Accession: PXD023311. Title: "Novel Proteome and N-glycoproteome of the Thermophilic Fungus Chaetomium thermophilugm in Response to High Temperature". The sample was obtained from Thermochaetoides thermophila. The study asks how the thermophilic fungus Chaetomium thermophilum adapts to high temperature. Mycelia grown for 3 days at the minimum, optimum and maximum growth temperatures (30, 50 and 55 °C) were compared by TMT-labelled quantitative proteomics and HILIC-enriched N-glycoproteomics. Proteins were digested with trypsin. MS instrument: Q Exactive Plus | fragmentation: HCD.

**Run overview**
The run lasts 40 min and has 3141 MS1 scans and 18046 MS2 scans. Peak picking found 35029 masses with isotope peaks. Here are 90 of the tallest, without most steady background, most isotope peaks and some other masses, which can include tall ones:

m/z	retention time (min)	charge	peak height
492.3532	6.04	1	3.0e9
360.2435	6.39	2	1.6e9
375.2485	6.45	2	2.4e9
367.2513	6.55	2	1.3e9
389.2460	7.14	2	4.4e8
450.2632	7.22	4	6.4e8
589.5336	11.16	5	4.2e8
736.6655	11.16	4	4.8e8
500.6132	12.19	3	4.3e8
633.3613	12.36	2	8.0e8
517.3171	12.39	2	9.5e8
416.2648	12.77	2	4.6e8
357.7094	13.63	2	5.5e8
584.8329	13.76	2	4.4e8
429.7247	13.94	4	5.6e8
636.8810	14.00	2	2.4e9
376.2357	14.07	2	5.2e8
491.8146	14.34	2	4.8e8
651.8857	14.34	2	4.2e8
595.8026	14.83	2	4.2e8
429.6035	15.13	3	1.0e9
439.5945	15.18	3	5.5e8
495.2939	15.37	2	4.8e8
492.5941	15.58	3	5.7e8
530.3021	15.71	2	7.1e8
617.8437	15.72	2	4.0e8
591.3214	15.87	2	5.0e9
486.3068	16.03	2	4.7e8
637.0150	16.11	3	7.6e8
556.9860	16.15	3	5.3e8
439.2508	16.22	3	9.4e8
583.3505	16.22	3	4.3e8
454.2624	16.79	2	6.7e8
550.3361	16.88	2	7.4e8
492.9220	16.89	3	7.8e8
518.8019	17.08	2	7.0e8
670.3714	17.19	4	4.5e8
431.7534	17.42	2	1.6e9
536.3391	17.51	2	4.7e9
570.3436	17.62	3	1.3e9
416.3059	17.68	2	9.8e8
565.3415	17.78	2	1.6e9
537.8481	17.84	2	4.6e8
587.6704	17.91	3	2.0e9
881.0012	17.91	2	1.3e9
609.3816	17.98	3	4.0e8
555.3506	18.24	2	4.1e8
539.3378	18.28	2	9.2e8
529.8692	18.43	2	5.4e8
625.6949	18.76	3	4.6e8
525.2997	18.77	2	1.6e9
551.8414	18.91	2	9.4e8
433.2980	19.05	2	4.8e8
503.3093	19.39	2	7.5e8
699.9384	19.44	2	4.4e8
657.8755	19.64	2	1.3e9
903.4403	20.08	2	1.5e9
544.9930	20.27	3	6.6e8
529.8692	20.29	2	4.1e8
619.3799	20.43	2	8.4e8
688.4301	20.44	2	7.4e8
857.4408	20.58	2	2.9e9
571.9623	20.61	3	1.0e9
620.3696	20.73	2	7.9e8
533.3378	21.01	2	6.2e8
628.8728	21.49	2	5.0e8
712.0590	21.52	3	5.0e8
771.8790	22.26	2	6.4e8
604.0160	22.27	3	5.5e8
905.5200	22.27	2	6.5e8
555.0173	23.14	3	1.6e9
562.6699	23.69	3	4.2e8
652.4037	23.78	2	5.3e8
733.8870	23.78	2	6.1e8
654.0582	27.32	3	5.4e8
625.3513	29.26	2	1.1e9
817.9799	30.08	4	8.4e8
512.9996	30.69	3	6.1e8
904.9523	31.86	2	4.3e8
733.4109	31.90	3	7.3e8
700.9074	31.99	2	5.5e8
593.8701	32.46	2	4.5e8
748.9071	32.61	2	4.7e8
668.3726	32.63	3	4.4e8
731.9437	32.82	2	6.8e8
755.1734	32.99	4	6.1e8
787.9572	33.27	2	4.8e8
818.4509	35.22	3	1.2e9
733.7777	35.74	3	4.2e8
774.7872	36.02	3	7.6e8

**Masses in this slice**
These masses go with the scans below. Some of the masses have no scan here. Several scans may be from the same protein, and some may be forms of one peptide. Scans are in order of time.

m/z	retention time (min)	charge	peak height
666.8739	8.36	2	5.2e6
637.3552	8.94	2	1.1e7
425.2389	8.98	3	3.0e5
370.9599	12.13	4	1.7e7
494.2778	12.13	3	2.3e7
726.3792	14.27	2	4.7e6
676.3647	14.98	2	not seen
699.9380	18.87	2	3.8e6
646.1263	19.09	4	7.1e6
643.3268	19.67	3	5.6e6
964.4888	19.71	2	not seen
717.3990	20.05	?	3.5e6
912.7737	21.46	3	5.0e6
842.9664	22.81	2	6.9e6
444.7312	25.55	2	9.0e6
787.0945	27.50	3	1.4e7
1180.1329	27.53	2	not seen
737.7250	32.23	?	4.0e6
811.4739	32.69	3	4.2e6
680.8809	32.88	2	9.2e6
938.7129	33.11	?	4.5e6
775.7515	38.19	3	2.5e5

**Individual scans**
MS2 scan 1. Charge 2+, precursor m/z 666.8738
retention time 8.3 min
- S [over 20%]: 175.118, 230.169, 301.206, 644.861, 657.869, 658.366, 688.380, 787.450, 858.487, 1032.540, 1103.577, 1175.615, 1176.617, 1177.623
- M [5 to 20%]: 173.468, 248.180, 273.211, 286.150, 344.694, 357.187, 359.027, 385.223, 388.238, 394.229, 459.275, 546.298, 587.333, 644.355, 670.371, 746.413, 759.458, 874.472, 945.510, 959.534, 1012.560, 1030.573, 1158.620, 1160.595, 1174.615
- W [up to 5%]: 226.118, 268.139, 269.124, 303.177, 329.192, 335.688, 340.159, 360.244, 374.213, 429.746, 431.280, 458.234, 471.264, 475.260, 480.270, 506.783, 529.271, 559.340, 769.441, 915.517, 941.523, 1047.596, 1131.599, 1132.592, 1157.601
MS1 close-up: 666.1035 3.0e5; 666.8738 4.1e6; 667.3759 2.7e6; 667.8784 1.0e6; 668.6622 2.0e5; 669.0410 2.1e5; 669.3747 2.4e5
Proposed peptides:
1. [+229.1629]-ASAQTVATAQR (0.99)
Protein: Structural maintenance of chromosomes protein (CTHT_0033000, G0S5H7, Chaetomium thermophilum)
Peak labels: 1032.540 [y10]; 175.118 [y1]; 230.169 [cleaved tag]; 688.380 [b5]; 658.366 [p-17^2]; 787.450 [b6]; 858.487 [b7]; 657.869 [p-18^2]; 301.206 [b1]; 959.534 [b8]; 945.510 [y9]; 587.333 [b4]; 1158.620 [b10]; 746.413 [y7]; 388.238 [b2]; 874.472 [y8]; 459.275 [b3]; 273.211 [a1]; 286.150 [y2-17]; 1030.573 [b9]; 546.298 [y5]; 1012.560 [b9-18]; 670.371 [b5-18]; 357.187 [y3-17]; 759.458 [a6]; 458.234 [y4-17]; 431.280 [a3]; 374.213 [y3]; 769.441 [b6-18]; 475.260 [y4]; 360.244 [a2]; 529.271 [y5-17]; 303.177 [y2]; 941.523 [b8-18]; 559.340 [a4]

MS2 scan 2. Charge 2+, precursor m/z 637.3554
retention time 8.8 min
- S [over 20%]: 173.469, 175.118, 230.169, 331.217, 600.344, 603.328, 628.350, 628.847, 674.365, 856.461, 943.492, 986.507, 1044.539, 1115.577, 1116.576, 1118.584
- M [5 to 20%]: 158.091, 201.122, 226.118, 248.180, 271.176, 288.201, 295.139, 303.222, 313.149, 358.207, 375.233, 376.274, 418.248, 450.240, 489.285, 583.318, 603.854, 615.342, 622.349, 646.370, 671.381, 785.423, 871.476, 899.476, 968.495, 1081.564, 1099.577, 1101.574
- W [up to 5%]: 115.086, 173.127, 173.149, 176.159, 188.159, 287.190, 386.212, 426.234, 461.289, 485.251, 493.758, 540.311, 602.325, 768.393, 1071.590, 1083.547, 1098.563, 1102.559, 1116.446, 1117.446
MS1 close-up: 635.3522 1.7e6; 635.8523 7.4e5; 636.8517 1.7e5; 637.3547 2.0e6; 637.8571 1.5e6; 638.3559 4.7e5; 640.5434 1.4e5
Proposed peptides:
1. [+229.1629]-TSANAPQSIR (0.99)
Protein: Putative ras guanyl-nucleotide exchange factor (CTHT_0002130, G0RZ91, Chaetomium thermophilum)
Peak labels: 674.365 [b5]; 943.492 [y9]; 175.118 [y1]; 628.847 [p-17^2]; 230.169 [cleaved tag]; 603.328 [b4]; 628.350 [p-18^2]; 986.507 [b8]; 856.461 [y8]; 331.217 [b1]; 600.344 [y5]; 899.476 [b7]; 646.370 [a5]; 583.318 [y5-17]; 785.423 [y7]; 226.118 [int PQ]; 418.248 [b2]; 303.222 [a1]; 671.381 [y6]; 295.139 [int PQS-18]; 489.285 [b3]; 968.495 [b8-18]; 358.207 [y3-17]; 313.149 [int PQS]; 158.091 [y1-17]; 871.476 [a7]; 201.122 [int SI]; 288.201 [y2]; 375.233 [y3]; 271.176 [y2-17]; 768.393 [y7-17]; 173.127 [int SI-28]; 426.234 [int PQSI]; 461.289 [a3]

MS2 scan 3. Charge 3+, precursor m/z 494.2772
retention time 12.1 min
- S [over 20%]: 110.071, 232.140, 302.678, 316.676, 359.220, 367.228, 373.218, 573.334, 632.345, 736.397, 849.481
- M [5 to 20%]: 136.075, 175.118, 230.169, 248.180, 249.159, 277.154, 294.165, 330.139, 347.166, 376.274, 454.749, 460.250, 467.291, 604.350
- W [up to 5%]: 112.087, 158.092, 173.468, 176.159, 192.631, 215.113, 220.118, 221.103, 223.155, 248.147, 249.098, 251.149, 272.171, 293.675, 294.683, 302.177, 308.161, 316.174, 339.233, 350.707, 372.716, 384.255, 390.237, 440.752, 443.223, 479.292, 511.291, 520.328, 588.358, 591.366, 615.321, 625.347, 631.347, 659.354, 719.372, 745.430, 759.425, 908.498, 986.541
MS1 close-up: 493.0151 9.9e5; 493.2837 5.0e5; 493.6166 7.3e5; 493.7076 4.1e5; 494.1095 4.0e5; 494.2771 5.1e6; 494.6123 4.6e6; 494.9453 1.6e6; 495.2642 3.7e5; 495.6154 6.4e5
Proposed peptides:
1. [+229.1629]-HQHIYIIDGR (0.99)
Protein: Rhodanese domain-containing protein (CTHT_0072010, G0SFT0, Chaetomium thermophilum)
Peak labels: 736.397 [y6]; 232.140 [y2]; 316.676 [b3^2]; 632.345 [b3]; 573.334 [y5]; 110.071 [immonium H]; 849.481 [y7]; 367.228 [b1]; 373.218 [b4^2]; 460.250 [y4]; 454.749 [b5^2]; 249.159 [int IY-28]; 604.350 [a3]; 277.154 [int IY]; 230.169 [cleaved tag]; 347.166 [y3]; 136.075 [immonium Y]; 467.291 [a2]; 175.118 [y1]; 330.139 [y3-17]; 223.155 [int HI-28]; 443.223 [y4-17]; 339.233 [a1]; 158.092 [y1-17]; 745.430 [b4]; 248.147 [b2^2]; 215.113 [y2-17]; 511.291 [b6^2]; 986.541 [y8]; 308.161 [b3-17^2]; 615.321 [b3-17]; 719.372 [y6-17]; 251.149 [int HI]; 625.347 [b8^2]; 908.498 [b5]; 390.237 [int IYI]; 112.087 [immonium R-17]

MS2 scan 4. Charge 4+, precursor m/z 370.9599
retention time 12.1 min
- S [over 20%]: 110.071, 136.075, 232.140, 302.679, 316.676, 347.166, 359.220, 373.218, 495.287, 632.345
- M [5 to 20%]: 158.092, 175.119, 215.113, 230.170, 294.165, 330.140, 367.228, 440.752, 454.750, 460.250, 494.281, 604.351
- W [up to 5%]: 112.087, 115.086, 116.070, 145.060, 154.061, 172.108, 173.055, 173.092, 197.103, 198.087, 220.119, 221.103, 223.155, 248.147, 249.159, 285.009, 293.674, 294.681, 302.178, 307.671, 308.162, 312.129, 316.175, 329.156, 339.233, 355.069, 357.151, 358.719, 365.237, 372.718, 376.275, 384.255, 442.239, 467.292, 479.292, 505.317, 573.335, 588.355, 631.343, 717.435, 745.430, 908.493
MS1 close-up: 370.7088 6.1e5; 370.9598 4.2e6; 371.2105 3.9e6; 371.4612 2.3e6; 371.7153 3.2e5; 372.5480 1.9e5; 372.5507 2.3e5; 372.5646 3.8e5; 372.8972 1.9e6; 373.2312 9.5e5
The same neutral mass as scan 3, in a different charge state and at about the same time. Recurring here: that scan's b4^2, b5, b5^2, y1, y2, y3, y4 and y5.
Proposed peptides:
1. [+229.1629]-HQHIYIIDGR (0.99)
Protein: Rhodanese domain-containing protein (CTHT_0072010, G0SFT0, Chaetomium thermophilum)
Peak labels: 316.676 [b3^2]; 347.166 [y3]; 232.140 [y2]; 632.345 [b3]; 495.287 [b2]; 373.218 [b4^2]; 110.071 [immonium H]; 136.075 [immonium Y]; 460.250 [y4]; 367.228 [b1]; 158.092 [y1-17]; 175.119 [y1]; 454.750 [b5^2]; 604.351 [a3]; 215.113 [y2-17]; 330.140 [y3-17]; 230.170 [cleaved tag]; 494.281 [p^3]; 745.430 [b4]; 467.292 [a2]; 112.087 [immonium R-17]; 339.233 [a1]; 573.335 [y5]; 248.147 [b2^2]; 307.671 [b3-18^2]; 329.156 [y3-18]; 308.162 [b3-17^2]; 717.435 [a4]; 173.055 [int DG]; 908.493 [b5]; 442.239 [y4-18]; 145.060 [int DG-28]

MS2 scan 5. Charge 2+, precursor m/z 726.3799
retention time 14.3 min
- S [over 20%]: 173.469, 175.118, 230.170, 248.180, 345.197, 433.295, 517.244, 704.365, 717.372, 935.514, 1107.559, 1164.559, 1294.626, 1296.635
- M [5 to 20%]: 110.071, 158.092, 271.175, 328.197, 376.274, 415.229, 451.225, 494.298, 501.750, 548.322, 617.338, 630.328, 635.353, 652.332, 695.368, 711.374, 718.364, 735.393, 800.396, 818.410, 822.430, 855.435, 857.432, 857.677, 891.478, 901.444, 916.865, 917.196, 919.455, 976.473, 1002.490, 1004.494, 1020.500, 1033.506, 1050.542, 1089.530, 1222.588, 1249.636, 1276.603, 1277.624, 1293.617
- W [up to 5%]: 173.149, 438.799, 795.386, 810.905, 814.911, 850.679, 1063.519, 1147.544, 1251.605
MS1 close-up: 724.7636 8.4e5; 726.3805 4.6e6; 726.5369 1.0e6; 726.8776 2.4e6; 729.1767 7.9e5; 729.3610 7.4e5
Proposed peptides:
1. [+229.1629]-DGDLSTTTSGLR (0.99)
Protein: Putative integral membrane protein (CTHT_0004140, G0RZT7, Chaetomium thermophilum)
Peak labels: 935.514 [y9]; 517.244 [b3]; 230.170 [cleaved tag]; 1107.559 [y11]; 175.118 [y1]; 1164.559 [b10]; 345.197 [b1]; 818.410 [b6]; 822.430 [y8]; 630.328 [b4]; 919.455 [b7]; 1020.500 [b8]; 415.229 [y4-17]; 1050.542 [y10]; 1002.490 [b8-18]; 901.444 [b7-18]; 1089.530 [b9-18]; 158.092 [y1-17]; 1033.506 [y10-17]; 735.393 [y7]; 271.175 [y2-17]; 328.197 [y3-17]; 800.396 [b6-18]

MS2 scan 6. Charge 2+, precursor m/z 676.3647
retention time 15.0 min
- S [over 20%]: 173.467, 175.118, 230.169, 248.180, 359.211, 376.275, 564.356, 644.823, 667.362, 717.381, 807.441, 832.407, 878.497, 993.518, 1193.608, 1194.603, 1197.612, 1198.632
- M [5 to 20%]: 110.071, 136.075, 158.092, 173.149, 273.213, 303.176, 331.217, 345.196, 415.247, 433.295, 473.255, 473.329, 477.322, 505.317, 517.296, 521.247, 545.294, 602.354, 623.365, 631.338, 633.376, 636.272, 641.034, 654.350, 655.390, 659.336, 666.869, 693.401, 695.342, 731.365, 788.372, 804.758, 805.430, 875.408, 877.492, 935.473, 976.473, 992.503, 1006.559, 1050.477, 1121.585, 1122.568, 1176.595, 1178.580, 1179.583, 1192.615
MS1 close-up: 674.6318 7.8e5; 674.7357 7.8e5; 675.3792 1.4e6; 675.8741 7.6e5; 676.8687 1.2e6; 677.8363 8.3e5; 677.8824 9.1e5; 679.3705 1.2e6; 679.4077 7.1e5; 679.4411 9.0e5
Proposed peptides:
1. [+229.1629]-EWNESTK[+229.1629] (0.99)
Protein: Mitochondrial import inner membrane translocase subunit TIM44 (CTHT_0056450, G0SC98, Chaetomium thermophilum)
Peak labels: 230.169 [cleaved tag]; 359.211 [b1]; 993.518 [y6]; 376.275 [y1]; 667.362 [p-18^2]; 807.441 [y5]; 564.356 [y3]; 788.372 [b4]; 659.336 [b3]; 545.294 [b2]; 693.401 [y4]; 331.217 [a1]; 875.408 [b5]; 517.296 [a2]; 631.338 [a3]; 477.322 [y2]

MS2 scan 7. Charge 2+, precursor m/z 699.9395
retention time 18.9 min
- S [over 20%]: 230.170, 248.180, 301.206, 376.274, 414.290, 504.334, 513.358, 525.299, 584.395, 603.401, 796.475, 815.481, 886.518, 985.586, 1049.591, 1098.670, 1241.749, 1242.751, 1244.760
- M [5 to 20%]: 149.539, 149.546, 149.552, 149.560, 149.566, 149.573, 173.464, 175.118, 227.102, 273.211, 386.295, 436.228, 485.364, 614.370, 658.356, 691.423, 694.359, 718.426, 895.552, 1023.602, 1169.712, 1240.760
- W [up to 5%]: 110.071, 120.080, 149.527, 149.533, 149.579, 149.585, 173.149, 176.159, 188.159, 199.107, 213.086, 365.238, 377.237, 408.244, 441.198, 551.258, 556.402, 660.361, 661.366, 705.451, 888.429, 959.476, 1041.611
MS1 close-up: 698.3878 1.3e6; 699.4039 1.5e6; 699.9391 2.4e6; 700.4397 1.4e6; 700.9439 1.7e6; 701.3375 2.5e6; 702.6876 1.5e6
Proposed peptides:
1. [+229.1629]-ALVAPDVQK[+229.1629] (0.99)
Protein: Putative ras guanyl-nucleotide exchange factor (CTHT_0002130, G0RZ91, Chaetomium thermophilum)
Peak labels: 815.481 [y5]; 230.170 [cleaved tag]; 513.358 [b3]; 584.395 [b4]; 886.518 [y6]; 414.290 [b2]; 603.401 [y3]; 301.206 [b1]; 376.274 [y1]; 985.586 [y7]; 796.475 [b6]; 504.334 [y2]; 1098.670 [y8]; 386.295 [a2]; 273.211 [a1]; 485.364 [a3]; 718.426 [y4]; 895.552 [b7]; 1023.602 [b8]; 691.423 [p-17^2]; 408.244 [y5^2]; 556.402 [a4]; 213.086 [int PD]

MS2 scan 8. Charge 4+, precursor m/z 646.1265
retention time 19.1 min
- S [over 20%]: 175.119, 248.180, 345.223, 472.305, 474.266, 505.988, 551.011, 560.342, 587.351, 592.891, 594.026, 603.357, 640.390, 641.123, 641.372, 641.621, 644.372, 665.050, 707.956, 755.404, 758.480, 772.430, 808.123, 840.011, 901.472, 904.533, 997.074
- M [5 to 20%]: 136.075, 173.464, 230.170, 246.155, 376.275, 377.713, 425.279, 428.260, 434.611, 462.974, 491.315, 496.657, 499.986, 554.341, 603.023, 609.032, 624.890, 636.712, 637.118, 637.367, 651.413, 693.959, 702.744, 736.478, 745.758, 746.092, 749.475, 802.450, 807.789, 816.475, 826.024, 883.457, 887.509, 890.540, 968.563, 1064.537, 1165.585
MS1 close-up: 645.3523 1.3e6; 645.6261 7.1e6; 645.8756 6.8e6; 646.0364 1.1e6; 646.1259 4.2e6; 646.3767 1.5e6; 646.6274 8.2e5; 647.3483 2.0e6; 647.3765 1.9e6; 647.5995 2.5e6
Proposed peptides:
1. [+229.1629]-EK[+229.1629]K[+229.1629]PMITYEQGLEVAR selected as M+2 (0.99)
Protein: GTP-binding protein RHO3 (CTHT_0001180, G0RZ01, Chaetomium thermophilum)
Peak labels: 644.372 [y6]; 603.357 [b9^3]; 641.372 [p-17^4]; 641.621 [p-17^4 13C]; 772.430 [y7]; 505.988 [b7^3]; 904.533 [b9^2]; 665.050 [b11^3]; 474.266 [y4]; 758.480 [b7^2]; 901.472 [y8]; 560.342 [b8^3]; 641.123 [p-18^4]; 472.305 [b6^3]; 175.119 [y1]; 755.404 [y7-17]; 345.223 [y3]; 997.074 [b11^2]; 587.351 [y5]; 707.956 [b6^2]; 840.011 [b8^2]; 230.170 [cleaved tag]; 136.075 [immonium Y]; 1064.537 [y9]; 651.413 [b5^2]; 434.611 [b5^3]; 746.092 [b13^3 13C]; 1165.585 [y10]; 749.475 [b7-18^2]; 246.155 [y2]; 968.563 [b10^2]; 745.758 [b13^3]; 702.744 [b12^3]; 377.713 [y7-18^2]; 883.457 [y8-18]

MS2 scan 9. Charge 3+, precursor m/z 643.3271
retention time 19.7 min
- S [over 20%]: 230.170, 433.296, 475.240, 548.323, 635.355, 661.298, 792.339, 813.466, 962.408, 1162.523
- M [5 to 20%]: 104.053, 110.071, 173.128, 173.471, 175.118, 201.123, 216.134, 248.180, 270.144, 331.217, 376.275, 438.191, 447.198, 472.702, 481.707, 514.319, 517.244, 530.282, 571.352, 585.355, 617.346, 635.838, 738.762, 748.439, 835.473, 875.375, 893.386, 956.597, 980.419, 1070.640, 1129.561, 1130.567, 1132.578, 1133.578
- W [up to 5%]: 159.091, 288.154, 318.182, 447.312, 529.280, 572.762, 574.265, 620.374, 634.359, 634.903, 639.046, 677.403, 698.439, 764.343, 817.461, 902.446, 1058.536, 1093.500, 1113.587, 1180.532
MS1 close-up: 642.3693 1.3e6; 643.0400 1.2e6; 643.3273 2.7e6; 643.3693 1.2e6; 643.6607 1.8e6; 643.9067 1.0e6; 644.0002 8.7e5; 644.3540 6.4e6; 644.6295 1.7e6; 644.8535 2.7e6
Proposed peptides:
1. [+229.1629]-GDDGSMTSLSISN[+0.9840]GK[+229.1629] (0.99)
Protein: Hydrolase-like protein (CTHT_0039210, G0S3X4, Chaetomium thermophilum)
Peak labels: 635.355 [y4]; 433.296 [y2]; 661.298 [b5]; 548.323 [y3]; 1162.523 [b10-18]; 792.339 [b6]; 230.170 [cleaved tag]; 962.408 [b8-18]; 835.473 [y6]; 980.419 [b8]; 893.386 [b7]; 376.275 [y1]; 173.128 [int SL-28]; 104.053 [immonium M]; 748.439 [y5]; 875.375 [b7-18]; 270.144 [int SLS-18]; 517.244 [b3]; 617.346 [y4-18]; 201.123 [int SL]; 1180.532 [b10]; 574.265 [b4]; 764.343 [a6]; 1093.500 [b9]; 817.461 [y6-18]; 288.154 [int SLS]; 318.182 [y4^2]

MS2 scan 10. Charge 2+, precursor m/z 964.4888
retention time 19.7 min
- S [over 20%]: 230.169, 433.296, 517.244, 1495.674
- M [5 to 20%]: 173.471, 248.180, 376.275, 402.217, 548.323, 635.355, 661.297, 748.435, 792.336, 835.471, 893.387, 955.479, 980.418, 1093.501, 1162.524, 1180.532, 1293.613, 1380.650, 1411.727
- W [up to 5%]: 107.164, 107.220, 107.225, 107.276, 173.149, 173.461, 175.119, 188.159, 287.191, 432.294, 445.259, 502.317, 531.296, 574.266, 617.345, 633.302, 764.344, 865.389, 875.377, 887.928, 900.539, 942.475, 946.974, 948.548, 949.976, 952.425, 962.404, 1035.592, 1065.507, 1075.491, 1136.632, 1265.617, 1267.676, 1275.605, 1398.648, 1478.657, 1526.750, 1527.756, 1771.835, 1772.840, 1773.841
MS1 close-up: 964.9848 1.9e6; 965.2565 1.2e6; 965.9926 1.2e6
The same neutral mass as scan 9, at another charge and at about the same time. The peaks in common include scan 9's b9, b10, y1, y2, y3, y4, y5 and y6.
Proposed peptides:
1. [+229.1629]-GDDGSMTSLSISN[+0.9840]GK[+229.1629] (0.99)
Protein: Hydrolase-like protein (CTHT_0039210, G0S3X4, Chaetomium thermophilum)
Peak labels: 433.296 [y2]; 517.244 [b3]; 1495.674 [b13]; 230.169 [cleaved tag]; 635.355 [y4]; 548.323 [y3]; 955.479 [p-18^2]; 1180.532 [b10]; 835.471 [y6]; 980.418 [b8]; 1093.501 [b9]; 402.217 [b2]; 376.275 [y1]; 1411.727 [y12]; 893.387 [b7]; 661.297 [b5]; 1293.613 [b11]; 792.336 [b6]; 748.435 [y5]; 1380.650 [b12]; 1162.524 [b10-18]; 1275.605 [b11-18]; 1035.592 [y8]; 1075.491 [b9-18]; 287.191 [b1]; 764.344 [a6]; 633.302 [a5]; 962.404 [b8-18]; 1136.632 [y9]; 865.389 [a7]; 948.548 [y7]; 1065.507 [a9]; 1267.676 [y10]; 875.377 [b7-18]; 1478.657 [b13-17]; 574.266 [b4]; 617.345 [y4-18]; 1527.756 [y13 13C]; 1265.617 [a11]; 952.425 [a8]; 1526.750 [y13]; 531.296 [y3-17]

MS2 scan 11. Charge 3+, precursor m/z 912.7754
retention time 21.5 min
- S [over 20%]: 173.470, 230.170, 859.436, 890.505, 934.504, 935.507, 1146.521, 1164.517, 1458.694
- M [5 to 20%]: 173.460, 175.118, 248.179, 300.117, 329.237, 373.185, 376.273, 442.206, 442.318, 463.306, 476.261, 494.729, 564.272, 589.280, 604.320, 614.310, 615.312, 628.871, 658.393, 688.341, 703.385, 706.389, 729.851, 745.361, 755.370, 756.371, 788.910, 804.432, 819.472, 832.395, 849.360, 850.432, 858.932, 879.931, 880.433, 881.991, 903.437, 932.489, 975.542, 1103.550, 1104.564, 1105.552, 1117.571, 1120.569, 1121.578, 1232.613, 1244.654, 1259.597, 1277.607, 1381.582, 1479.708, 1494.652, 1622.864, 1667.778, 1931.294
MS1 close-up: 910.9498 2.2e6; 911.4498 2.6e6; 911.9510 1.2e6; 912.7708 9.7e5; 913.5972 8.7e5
Proposed peptides:
1. [+229.1629]-SENQGSSSASIPEDGQQTVQGMLR selected as M+1 (0.99)
Protein: Putative ras guanyl-nucleotide exchange factor (CTHT_0002130, G0RZ91, Chaetomium thermophilum)
Peak labels: 1458.694 [y13]; 230.170 [cleaved tag]; 1146.521 [b10-18]; 1164.517 [b10]; 1277.607 [b11]; 175.118 [y1]; 745.361 [b5]; 729.851 [y13^2]; 1117.571 [y10]; 832.395 [b6]; 476.261 [y4]; 804.432 [y7]; 932.489 [y8]; 688.341 [b4]; 703.385 [y6]; 604.320 [y5]; 1259.597 [b11-18]

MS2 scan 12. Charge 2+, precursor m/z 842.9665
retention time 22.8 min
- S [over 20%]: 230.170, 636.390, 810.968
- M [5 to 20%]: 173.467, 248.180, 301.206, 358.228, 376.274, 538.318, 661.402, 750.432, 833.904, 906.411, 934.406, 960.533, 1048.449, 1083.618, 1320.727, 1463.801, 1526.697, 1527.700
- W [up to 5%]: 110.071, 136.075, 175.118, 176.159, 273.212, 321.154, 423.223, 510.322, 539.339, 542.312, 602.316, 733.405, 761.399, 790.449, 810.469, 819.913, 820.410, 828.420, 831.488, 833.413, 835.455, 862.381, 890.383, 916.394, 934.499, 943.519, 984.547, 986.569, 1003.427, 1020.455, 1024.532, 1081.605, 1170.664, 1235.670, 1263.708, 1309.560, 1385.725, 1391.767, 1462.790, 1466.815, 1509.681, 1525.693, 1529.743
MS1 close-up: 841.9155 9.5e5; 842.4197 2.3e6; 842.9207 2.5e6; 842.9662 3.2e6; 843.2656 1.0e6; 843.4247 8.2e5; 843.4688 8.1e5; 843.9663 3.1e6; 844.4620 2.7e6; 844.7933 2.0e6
Proposed peptides:
1. [+229.1629]-AGPM[+15.9949]PPVEPLIYR (0.90)
Protein: Cyanate hydratase (cyn1, G0SGF2, Chaetomium thermophilum)
Peak labels: 810.968 [p-64^2]; 230.170 [cleaved tag]; 1083.618 [y9]; 661.402 [y5]; 960.533 [b8-64]; 1320.727 [y12-64]; 301.206 [b1]; 538.318 [b4-64]; 358.228 [b2]; 602.316 [b4]; 175.118 [y1]; 273.212 [a1]; 1024.532 [b8]; 1263.708 [y11-64]; 986.569 [y8]; 831.488 [b7-64]; 542.312 [y9^2]; 790.449 [y6]; 321.154 [y2-17]; 136.075 [immonium Y]; 1170.664 [b10-64]

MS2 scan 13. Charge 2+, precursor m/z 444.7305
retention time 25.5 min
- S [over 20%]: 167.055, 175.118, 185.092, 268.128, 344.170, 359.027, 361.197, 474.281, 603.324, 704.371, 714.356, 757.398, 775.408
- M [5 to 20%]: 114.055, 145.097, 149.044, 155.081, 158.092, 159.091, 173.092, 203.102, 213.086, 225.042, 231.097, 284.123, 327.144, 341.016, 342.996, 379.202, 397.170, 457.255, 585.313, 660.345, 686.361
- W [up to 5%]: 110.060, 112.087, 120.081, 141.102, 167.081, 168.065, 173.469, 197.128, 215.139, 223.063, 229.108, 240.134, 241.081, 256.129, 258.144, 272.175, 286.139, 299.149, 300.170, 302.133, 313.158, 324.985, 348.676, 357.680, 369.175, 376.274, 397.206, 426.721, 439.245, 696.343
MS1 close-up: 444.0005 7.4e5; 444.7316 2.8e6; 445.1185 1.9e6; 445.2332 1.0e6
Proposed peptides:
1. [+42.0106]-AATELWR (0.65)
2. [+42.0106]-AATEIWR (0.35)
The I/L forms fit the peaks equally well.
Protein: Acetoacetate-CoA ligase-like protein (CTHT_0026510, G0S6K2, Chaetomium thermophilum)
Peak labels, taking the likeliest candidate: 603.324 [y4]; 474.281 [y3]; 704.371 [y5]; 175.118 [y1]; 361.197 [y2]; 775.408 [y6]; 185.092 [b2]; 344.170 [y2-17]; 757.398 [y6-18]; 268.128 [b3-18]; 114.055 [b1]; 159.091 [immonium W]; 585.313 [y4-18]; 231.097 [int TE]; 145.097 [int AT-28]; 203.102 [int TE-28]; 155.081 [int AT-18]; 213.086 [int TE-18]; 173.092 [int AT]; 397.170 [b4-18]; 284.123 [int ATE-18]; 379.202 [y6-18^2]; 457.255 [y3-17]; 158.092 [y1-17]; 686.361 [y5-18]; 300.170 [int LW]; 286.139 [b3]; 302.133 [int ATE]; 272.175 [int LW-28]; 258.144 [a3]; 112.087 [immonium R-17]; 167.081 [b2-18]

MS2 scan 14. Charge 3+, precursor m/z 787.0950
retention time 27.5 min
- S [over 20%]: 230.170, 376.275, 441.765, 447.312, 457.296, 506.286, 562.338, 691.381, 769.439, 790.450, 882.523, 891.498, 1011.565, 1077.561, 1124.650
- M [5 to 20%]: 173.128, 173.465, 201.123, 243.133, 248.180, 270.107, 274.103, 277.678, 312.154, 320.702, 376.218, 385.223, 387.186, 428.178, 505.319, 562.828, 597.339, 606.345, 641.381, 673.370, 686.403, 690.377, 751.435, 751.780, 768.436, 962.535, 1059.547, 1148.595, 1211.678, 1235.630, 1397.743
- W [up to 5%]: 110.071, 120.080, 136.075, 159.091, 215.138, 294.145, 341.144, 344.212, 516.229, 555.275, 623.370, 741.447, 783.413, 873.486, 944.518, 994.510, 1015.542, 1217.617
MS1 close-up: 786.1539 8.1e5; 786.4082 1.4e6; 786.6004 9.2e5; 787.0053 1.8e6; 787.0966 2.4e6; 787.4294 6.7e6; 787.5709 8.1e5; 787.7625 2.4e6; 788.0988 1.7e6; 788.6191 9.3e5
Proposed peptides:
1. [+229.1629]-NLPSQIELSADATVEDAK[+229.1629] (0.99)
Protein: very-long-chain enoyl-CoA reductase (CTHT_0001860, G0RZ65, Chaetomium thermophilum)
Peak labels: 769.439 [b5]; 691.381 [y4]; 1011.565 [b7]; 447.312 [y2]; 882.523 [b6]; 790.450 [y5]; 562.338 [y3]; 891.498 [y6]; 376.275 [y1]; 457.296 [b2]; 1124.650 [b8]; 1077.561 [y8]; 230.170 [cleaved tag]; 962.535 [y7]; 243.133 [int IE]; 1235.630 [y10]; 641.381 [b4]; 1211.678 [b9]; 673.370 [y4-18]; 751.435 [b5-18]; 1148.595 [y9]; 201.123 [int LS]; 274.103 [int SAD]; 387.186 [int LSAD]; 1059.547 [y8-18]; 1397.743 [b11]; 173.128 [int LS-28]; 344.212 [b1]; 741.447 [a5]; 944.518 [y7-18]; 873.486 [y6-18]; 1217.617 [y10-18]; 555.275 [int PSQIE]; 623.370 [b4-18]; 215.138 [int IE-28]

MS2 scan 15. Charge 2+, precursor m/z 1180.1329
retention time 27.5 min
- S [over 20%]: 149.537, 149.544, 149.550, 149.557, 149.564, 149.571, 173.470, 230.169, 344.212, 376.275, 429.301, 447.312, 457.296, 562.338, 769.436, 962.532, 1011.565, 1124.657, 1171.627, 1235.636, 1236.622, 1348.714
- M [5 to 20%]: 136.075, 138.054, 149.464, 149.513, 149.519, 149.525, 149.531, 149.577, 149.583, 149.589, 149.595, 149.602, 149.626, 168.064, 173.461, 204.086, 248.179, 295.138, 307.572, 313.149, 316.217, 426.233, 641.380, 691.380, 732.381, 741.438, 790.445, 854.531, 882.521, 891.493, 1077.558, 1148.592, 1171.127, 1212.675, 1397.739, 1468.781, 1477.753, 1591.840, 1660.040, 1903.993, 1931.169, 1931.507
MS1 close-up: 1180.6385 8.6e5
Same neutral mass as scan 14, at another charge and at about the same time. Shared peaks include that scan's y3, y4, y5, y6, y7, y8, y9 and y10.
Proposed peptides:
1. [+229.1629]-NLPSQIELSADATVEDAK[+229.1629] (0.90)
Protein: very-long-chain enoyl-CoA reductase (CTHT_0001860, G0RZ65, Chaetomium thermophilum)
Peak labels: 344.212 [b1]; 457.296 [b2]; 447.312 [y2]; 230.169 [cleaved tag]; 1171.627 [p-17^2]; 429.301 [a2]; 962.532 [y7]; 769.436 [b5]; 1011.565 [b7]; 1235.636 [y10]; 376.275 [y1]; 562.338 [y3]; 1124.657 [b8]; 1348.714 [y11]; 1397.739 [b11]; 1077.558 [y8]; 1148.592 [y9]; 1171.127 [p-18^2]; 882.521 [b6]; 1477.753 [y12]; 691.380 [y4]; 790.445 [y5]; 641.380 [b4]; 891.493 [y6]; 854.531 [a6]; 313.149 [int PSQ]; 316.217 [a1]; 741.438 [a5]; 1468.781 [b12]; 426.233 [int LPSQ]; 295.138 [int PSQ-18]

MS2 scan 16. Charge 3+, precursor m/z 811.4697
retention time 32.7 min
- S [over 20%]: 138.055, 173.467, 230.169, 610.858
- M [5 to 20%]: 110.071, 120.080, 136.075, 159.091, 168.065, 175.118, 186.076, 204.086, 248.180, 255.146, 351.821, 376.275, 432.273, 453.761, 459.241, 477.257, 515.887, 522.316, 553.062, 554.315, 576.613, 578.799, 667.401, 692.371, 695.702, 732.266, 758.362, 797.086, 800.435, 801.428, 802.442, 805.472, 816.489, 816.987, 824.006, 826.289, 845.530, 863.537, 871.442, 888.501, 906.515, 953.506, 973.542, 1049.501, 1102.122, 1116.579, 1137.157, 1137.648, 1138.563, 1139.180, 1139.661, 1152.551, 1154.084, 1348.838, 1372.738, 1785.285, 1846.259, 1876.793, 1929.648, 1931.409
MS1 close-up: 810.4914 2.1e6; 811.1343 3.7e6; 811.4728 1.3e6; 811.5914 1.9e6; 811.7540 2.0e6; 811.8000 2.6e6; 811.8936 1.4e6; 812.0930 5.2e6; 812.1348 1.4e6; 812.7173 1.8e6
Proposed peptides: no reliable match

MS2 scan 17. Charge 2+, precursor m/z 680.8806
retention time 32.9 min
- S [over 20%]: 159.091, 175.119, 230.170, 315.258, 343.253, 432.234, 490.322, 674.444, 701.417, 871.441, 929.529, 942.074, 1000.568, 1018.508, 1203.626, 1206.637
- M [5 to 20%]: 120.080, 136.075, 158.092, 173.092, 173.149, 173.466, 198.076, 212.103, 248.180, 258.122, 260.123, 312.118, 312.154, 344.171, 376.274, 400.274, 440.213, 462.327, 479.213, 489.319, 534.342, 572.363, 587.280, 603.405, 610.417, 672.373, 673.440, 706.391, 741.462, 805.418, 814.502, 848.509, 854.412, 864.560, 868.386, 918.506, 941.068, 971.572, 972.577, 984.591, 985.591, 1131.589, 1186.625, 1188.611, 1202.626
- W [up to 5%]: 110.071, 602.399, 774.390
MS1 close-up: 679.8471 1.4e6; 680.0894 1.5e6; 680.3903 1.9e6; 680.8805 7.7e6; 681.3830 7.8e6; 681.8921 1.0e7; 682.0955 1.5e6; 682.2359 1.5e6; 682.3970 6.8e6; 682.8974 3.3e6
Proposed peptides:
1. [+229.1629]-LFPNLDAWR (0.99)
Protein: Carbohydrate kinase PfkB domain-containing protein (CTHT_0054230, G0SBN7, Chaetomium thermophilum)
Peak labels: 432.234 [y3]; 343.253 [b1]; 490.322 [b2]; 929.529 [b6]; 230.170 [cleaved tag]; 871.441 [y7]; 1018.508 [y8]; 175.119 [y1]; 315.258 [a1]; 1000.568 [b7]; 159.091 [immonium W]; 701.417 [b4]; 120.080 [immonium F]; 344.171 [y2-17]; 462.327 [a2]; 440.213 [int PNLD]; 158.092 [y1-17]; 814.502 [b5]; 972.577 [a7]; 212.103 [int PN]; 258.122 [int AW]; 854.412 [y7-17]; 672.373 [p-17^2]; 774.390 [y6]

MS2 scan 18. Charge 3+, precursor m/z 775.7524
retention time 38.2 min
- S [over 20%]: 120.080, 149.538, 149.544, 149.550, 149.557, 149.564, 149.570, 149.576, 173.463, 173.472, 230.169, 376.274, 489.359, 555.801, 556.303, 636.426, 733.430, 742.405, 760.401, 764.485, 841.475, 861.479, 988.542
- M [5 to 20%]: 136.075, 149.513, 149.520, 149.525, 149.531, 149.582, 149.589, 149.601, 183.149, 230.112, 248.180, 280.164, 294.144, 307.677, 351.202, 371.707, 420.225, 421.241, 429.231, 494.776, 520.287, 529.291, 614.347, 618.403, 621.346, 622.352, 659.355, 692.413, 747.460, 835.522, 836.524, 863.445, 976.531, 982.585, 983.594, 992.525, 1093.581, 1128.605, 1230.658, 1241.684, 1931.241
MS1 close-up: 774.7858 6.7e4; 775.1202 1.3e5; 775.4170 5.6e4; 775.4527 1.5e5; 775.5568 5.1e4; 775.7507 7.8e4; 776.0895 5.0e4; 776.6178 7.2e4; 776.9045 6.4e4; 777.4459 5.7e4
Proposed peptides:
1. [+229.1629]-TPWQVFIETMQN[+0.9840]ELK[+229.1629] selected as M+2 (0.90)
Protein: Mitochondrial import inner membrane translocase subunit TIM44 (CTHT_0056450, G0SC98, Chaetomium thermophilum)
Peak labels: 376.274 [y1]; 489.359 [y2]; 742.405 [b4]; 988.542 [b6]; 841.475 [b5]; 120.080 [immonium F]; 733.430 [y4]; 861.479 [y5]; 230.169 [cleaved tag]; 618.403 [y3]; 992.525 [y6]; 614.347 [b3]; 1230.658 [b8]; 1093.581 [y7]; 659.355 [y9-18^2]

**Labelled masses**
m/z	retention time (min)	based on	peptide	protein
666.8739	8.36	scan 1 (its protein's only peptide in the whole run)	[+229.1629]-ASAQTVATAQR	Structural maintenance of chromosomes protein (G0S5H7) (rests on one peptide)
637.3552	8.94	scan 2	[+229.1629]-TSANAPQSIR	Putative ras guanyl-nucleotide exchange factor (G0RZ91)
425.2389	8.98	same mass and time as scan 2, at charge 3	[+229.1629]-TSANAPQSIR	Putative ras guanyl-nucleotide exchange factor (G0RZ91)
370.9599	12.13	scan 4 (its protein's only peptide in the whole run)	[+229.1629]-HQHIYIIDGR	Rhodanese domain-containing protein (G0SFT0) (rests on one peptide)
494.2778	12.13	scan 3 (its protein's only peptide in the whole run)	[+229.1629]-HQHIYIIDGR	Rhodanese domain-containing protein (G0SFT0) (rests on one peptide)
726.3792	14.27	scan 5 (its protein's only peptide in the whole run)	[+229.1629]-DGDLSTTTSGLR	Putative integral membrane protein (G0RZT7) (rests on one peptide)
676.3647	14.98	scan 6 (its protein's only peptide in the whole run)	[+229.1629]-EWNESTK[+229.1629]	Mitochondrial import inner membrane translocase subunit TIM44 (G0SC98) (rests on one peptide)
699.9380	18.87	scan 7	[+229.1629]-ALVAPDVQK[+229.1629]	Putative ras guanyl-nucleotide exchange factor (G0RZ91)
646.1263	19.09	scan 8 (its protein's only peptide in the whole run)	[+229.1629]-EK[+229.1629]K[+229.1629]PMITYEQGLEVAR selected as M+2	GTP-binding protein RHO3 (G0RZ01) (rests on one peptide)
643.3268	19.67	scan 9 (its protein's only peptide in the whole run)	[+229.1629]-GDDGSMTSLSISN[+0.9840]GK[+229.1629]	Hydrolase-like protein (G0S3X4) (rests on one peptide)
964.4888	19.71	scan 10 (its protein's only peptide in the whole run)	[+229.1629]-GDDGSMTSLSISN[+0.9840]GK[+229.1629]	Hydrolase-like protein (G0S3X4) (rests on one peptide)
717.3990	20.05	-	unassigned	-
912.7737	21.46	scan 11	[+229.1629]-SENQGSSSASIPEDGQQTVQGMLR selected as M+1	Putative ras guanyl-nucleotide exchange factor (G0RZ91)
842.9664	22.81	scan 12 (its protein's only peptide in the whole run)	[+229.1629]-AGPM[+15.9949]PPVEPLIYR	cyn1 (rests on one peptide)
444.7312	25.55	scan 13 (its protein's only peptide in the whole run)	[+42.0106]-AATELWR (I or L uncertain)	Acetoacetate-CoA ligase-like protein (G0S6K2) (rests on one peptide)
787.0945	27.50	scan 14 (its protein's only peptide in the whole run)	[+229.1629]-NLPSQIELSADATVEDAK[+229.1629]	very-long-chain enoyl-CoA reductase (G0RZ65) (rests on one peptide)
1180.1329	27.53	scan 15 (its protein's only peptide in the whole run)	[+229.1629]-NLPSQIELSADATVEDAK[+229.1629]	very-long-chain enoyl-CoA reductase (G0RZ65) (rests on one peptide)
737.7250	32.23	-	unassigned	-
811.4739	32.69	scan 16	unassigned	-
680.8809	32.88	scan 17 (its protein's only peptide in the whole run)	[+229.1629]-LFPNLDAWR	Carbohydrate kinase PfkB domain-containing protein (G0SBN7) (rests on one peptide)
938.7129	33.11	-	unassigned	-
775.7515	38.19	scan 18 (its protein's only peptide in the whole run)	[+229.1629]-TPWQVFIETMQN[+0.9840]ELK[+229.1629] selected as M+2	Mitochondrial import inner membrane translocase subunit TIM44 (G0SC98) (rests on one peptide)

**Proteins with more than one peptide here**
- Scans 2, 7 and 11: 3 peptides of Putative ras guanyl-nucleotide exchange factor (CTHT_0002130, G0RZ91, Chaetomium thermophilum). These scans cover residues 423-432, 511-534 and 922-930 of its 1064 residues.
- Scans 6 and 18: 2 peptides of Mitochondrial import inner membrane translocase subunit TIM44 (CTHT_0056450, G0SC98, Chaetomium thermophilum). These scans cover residues 140-154 and 158-164 of its 522 residues.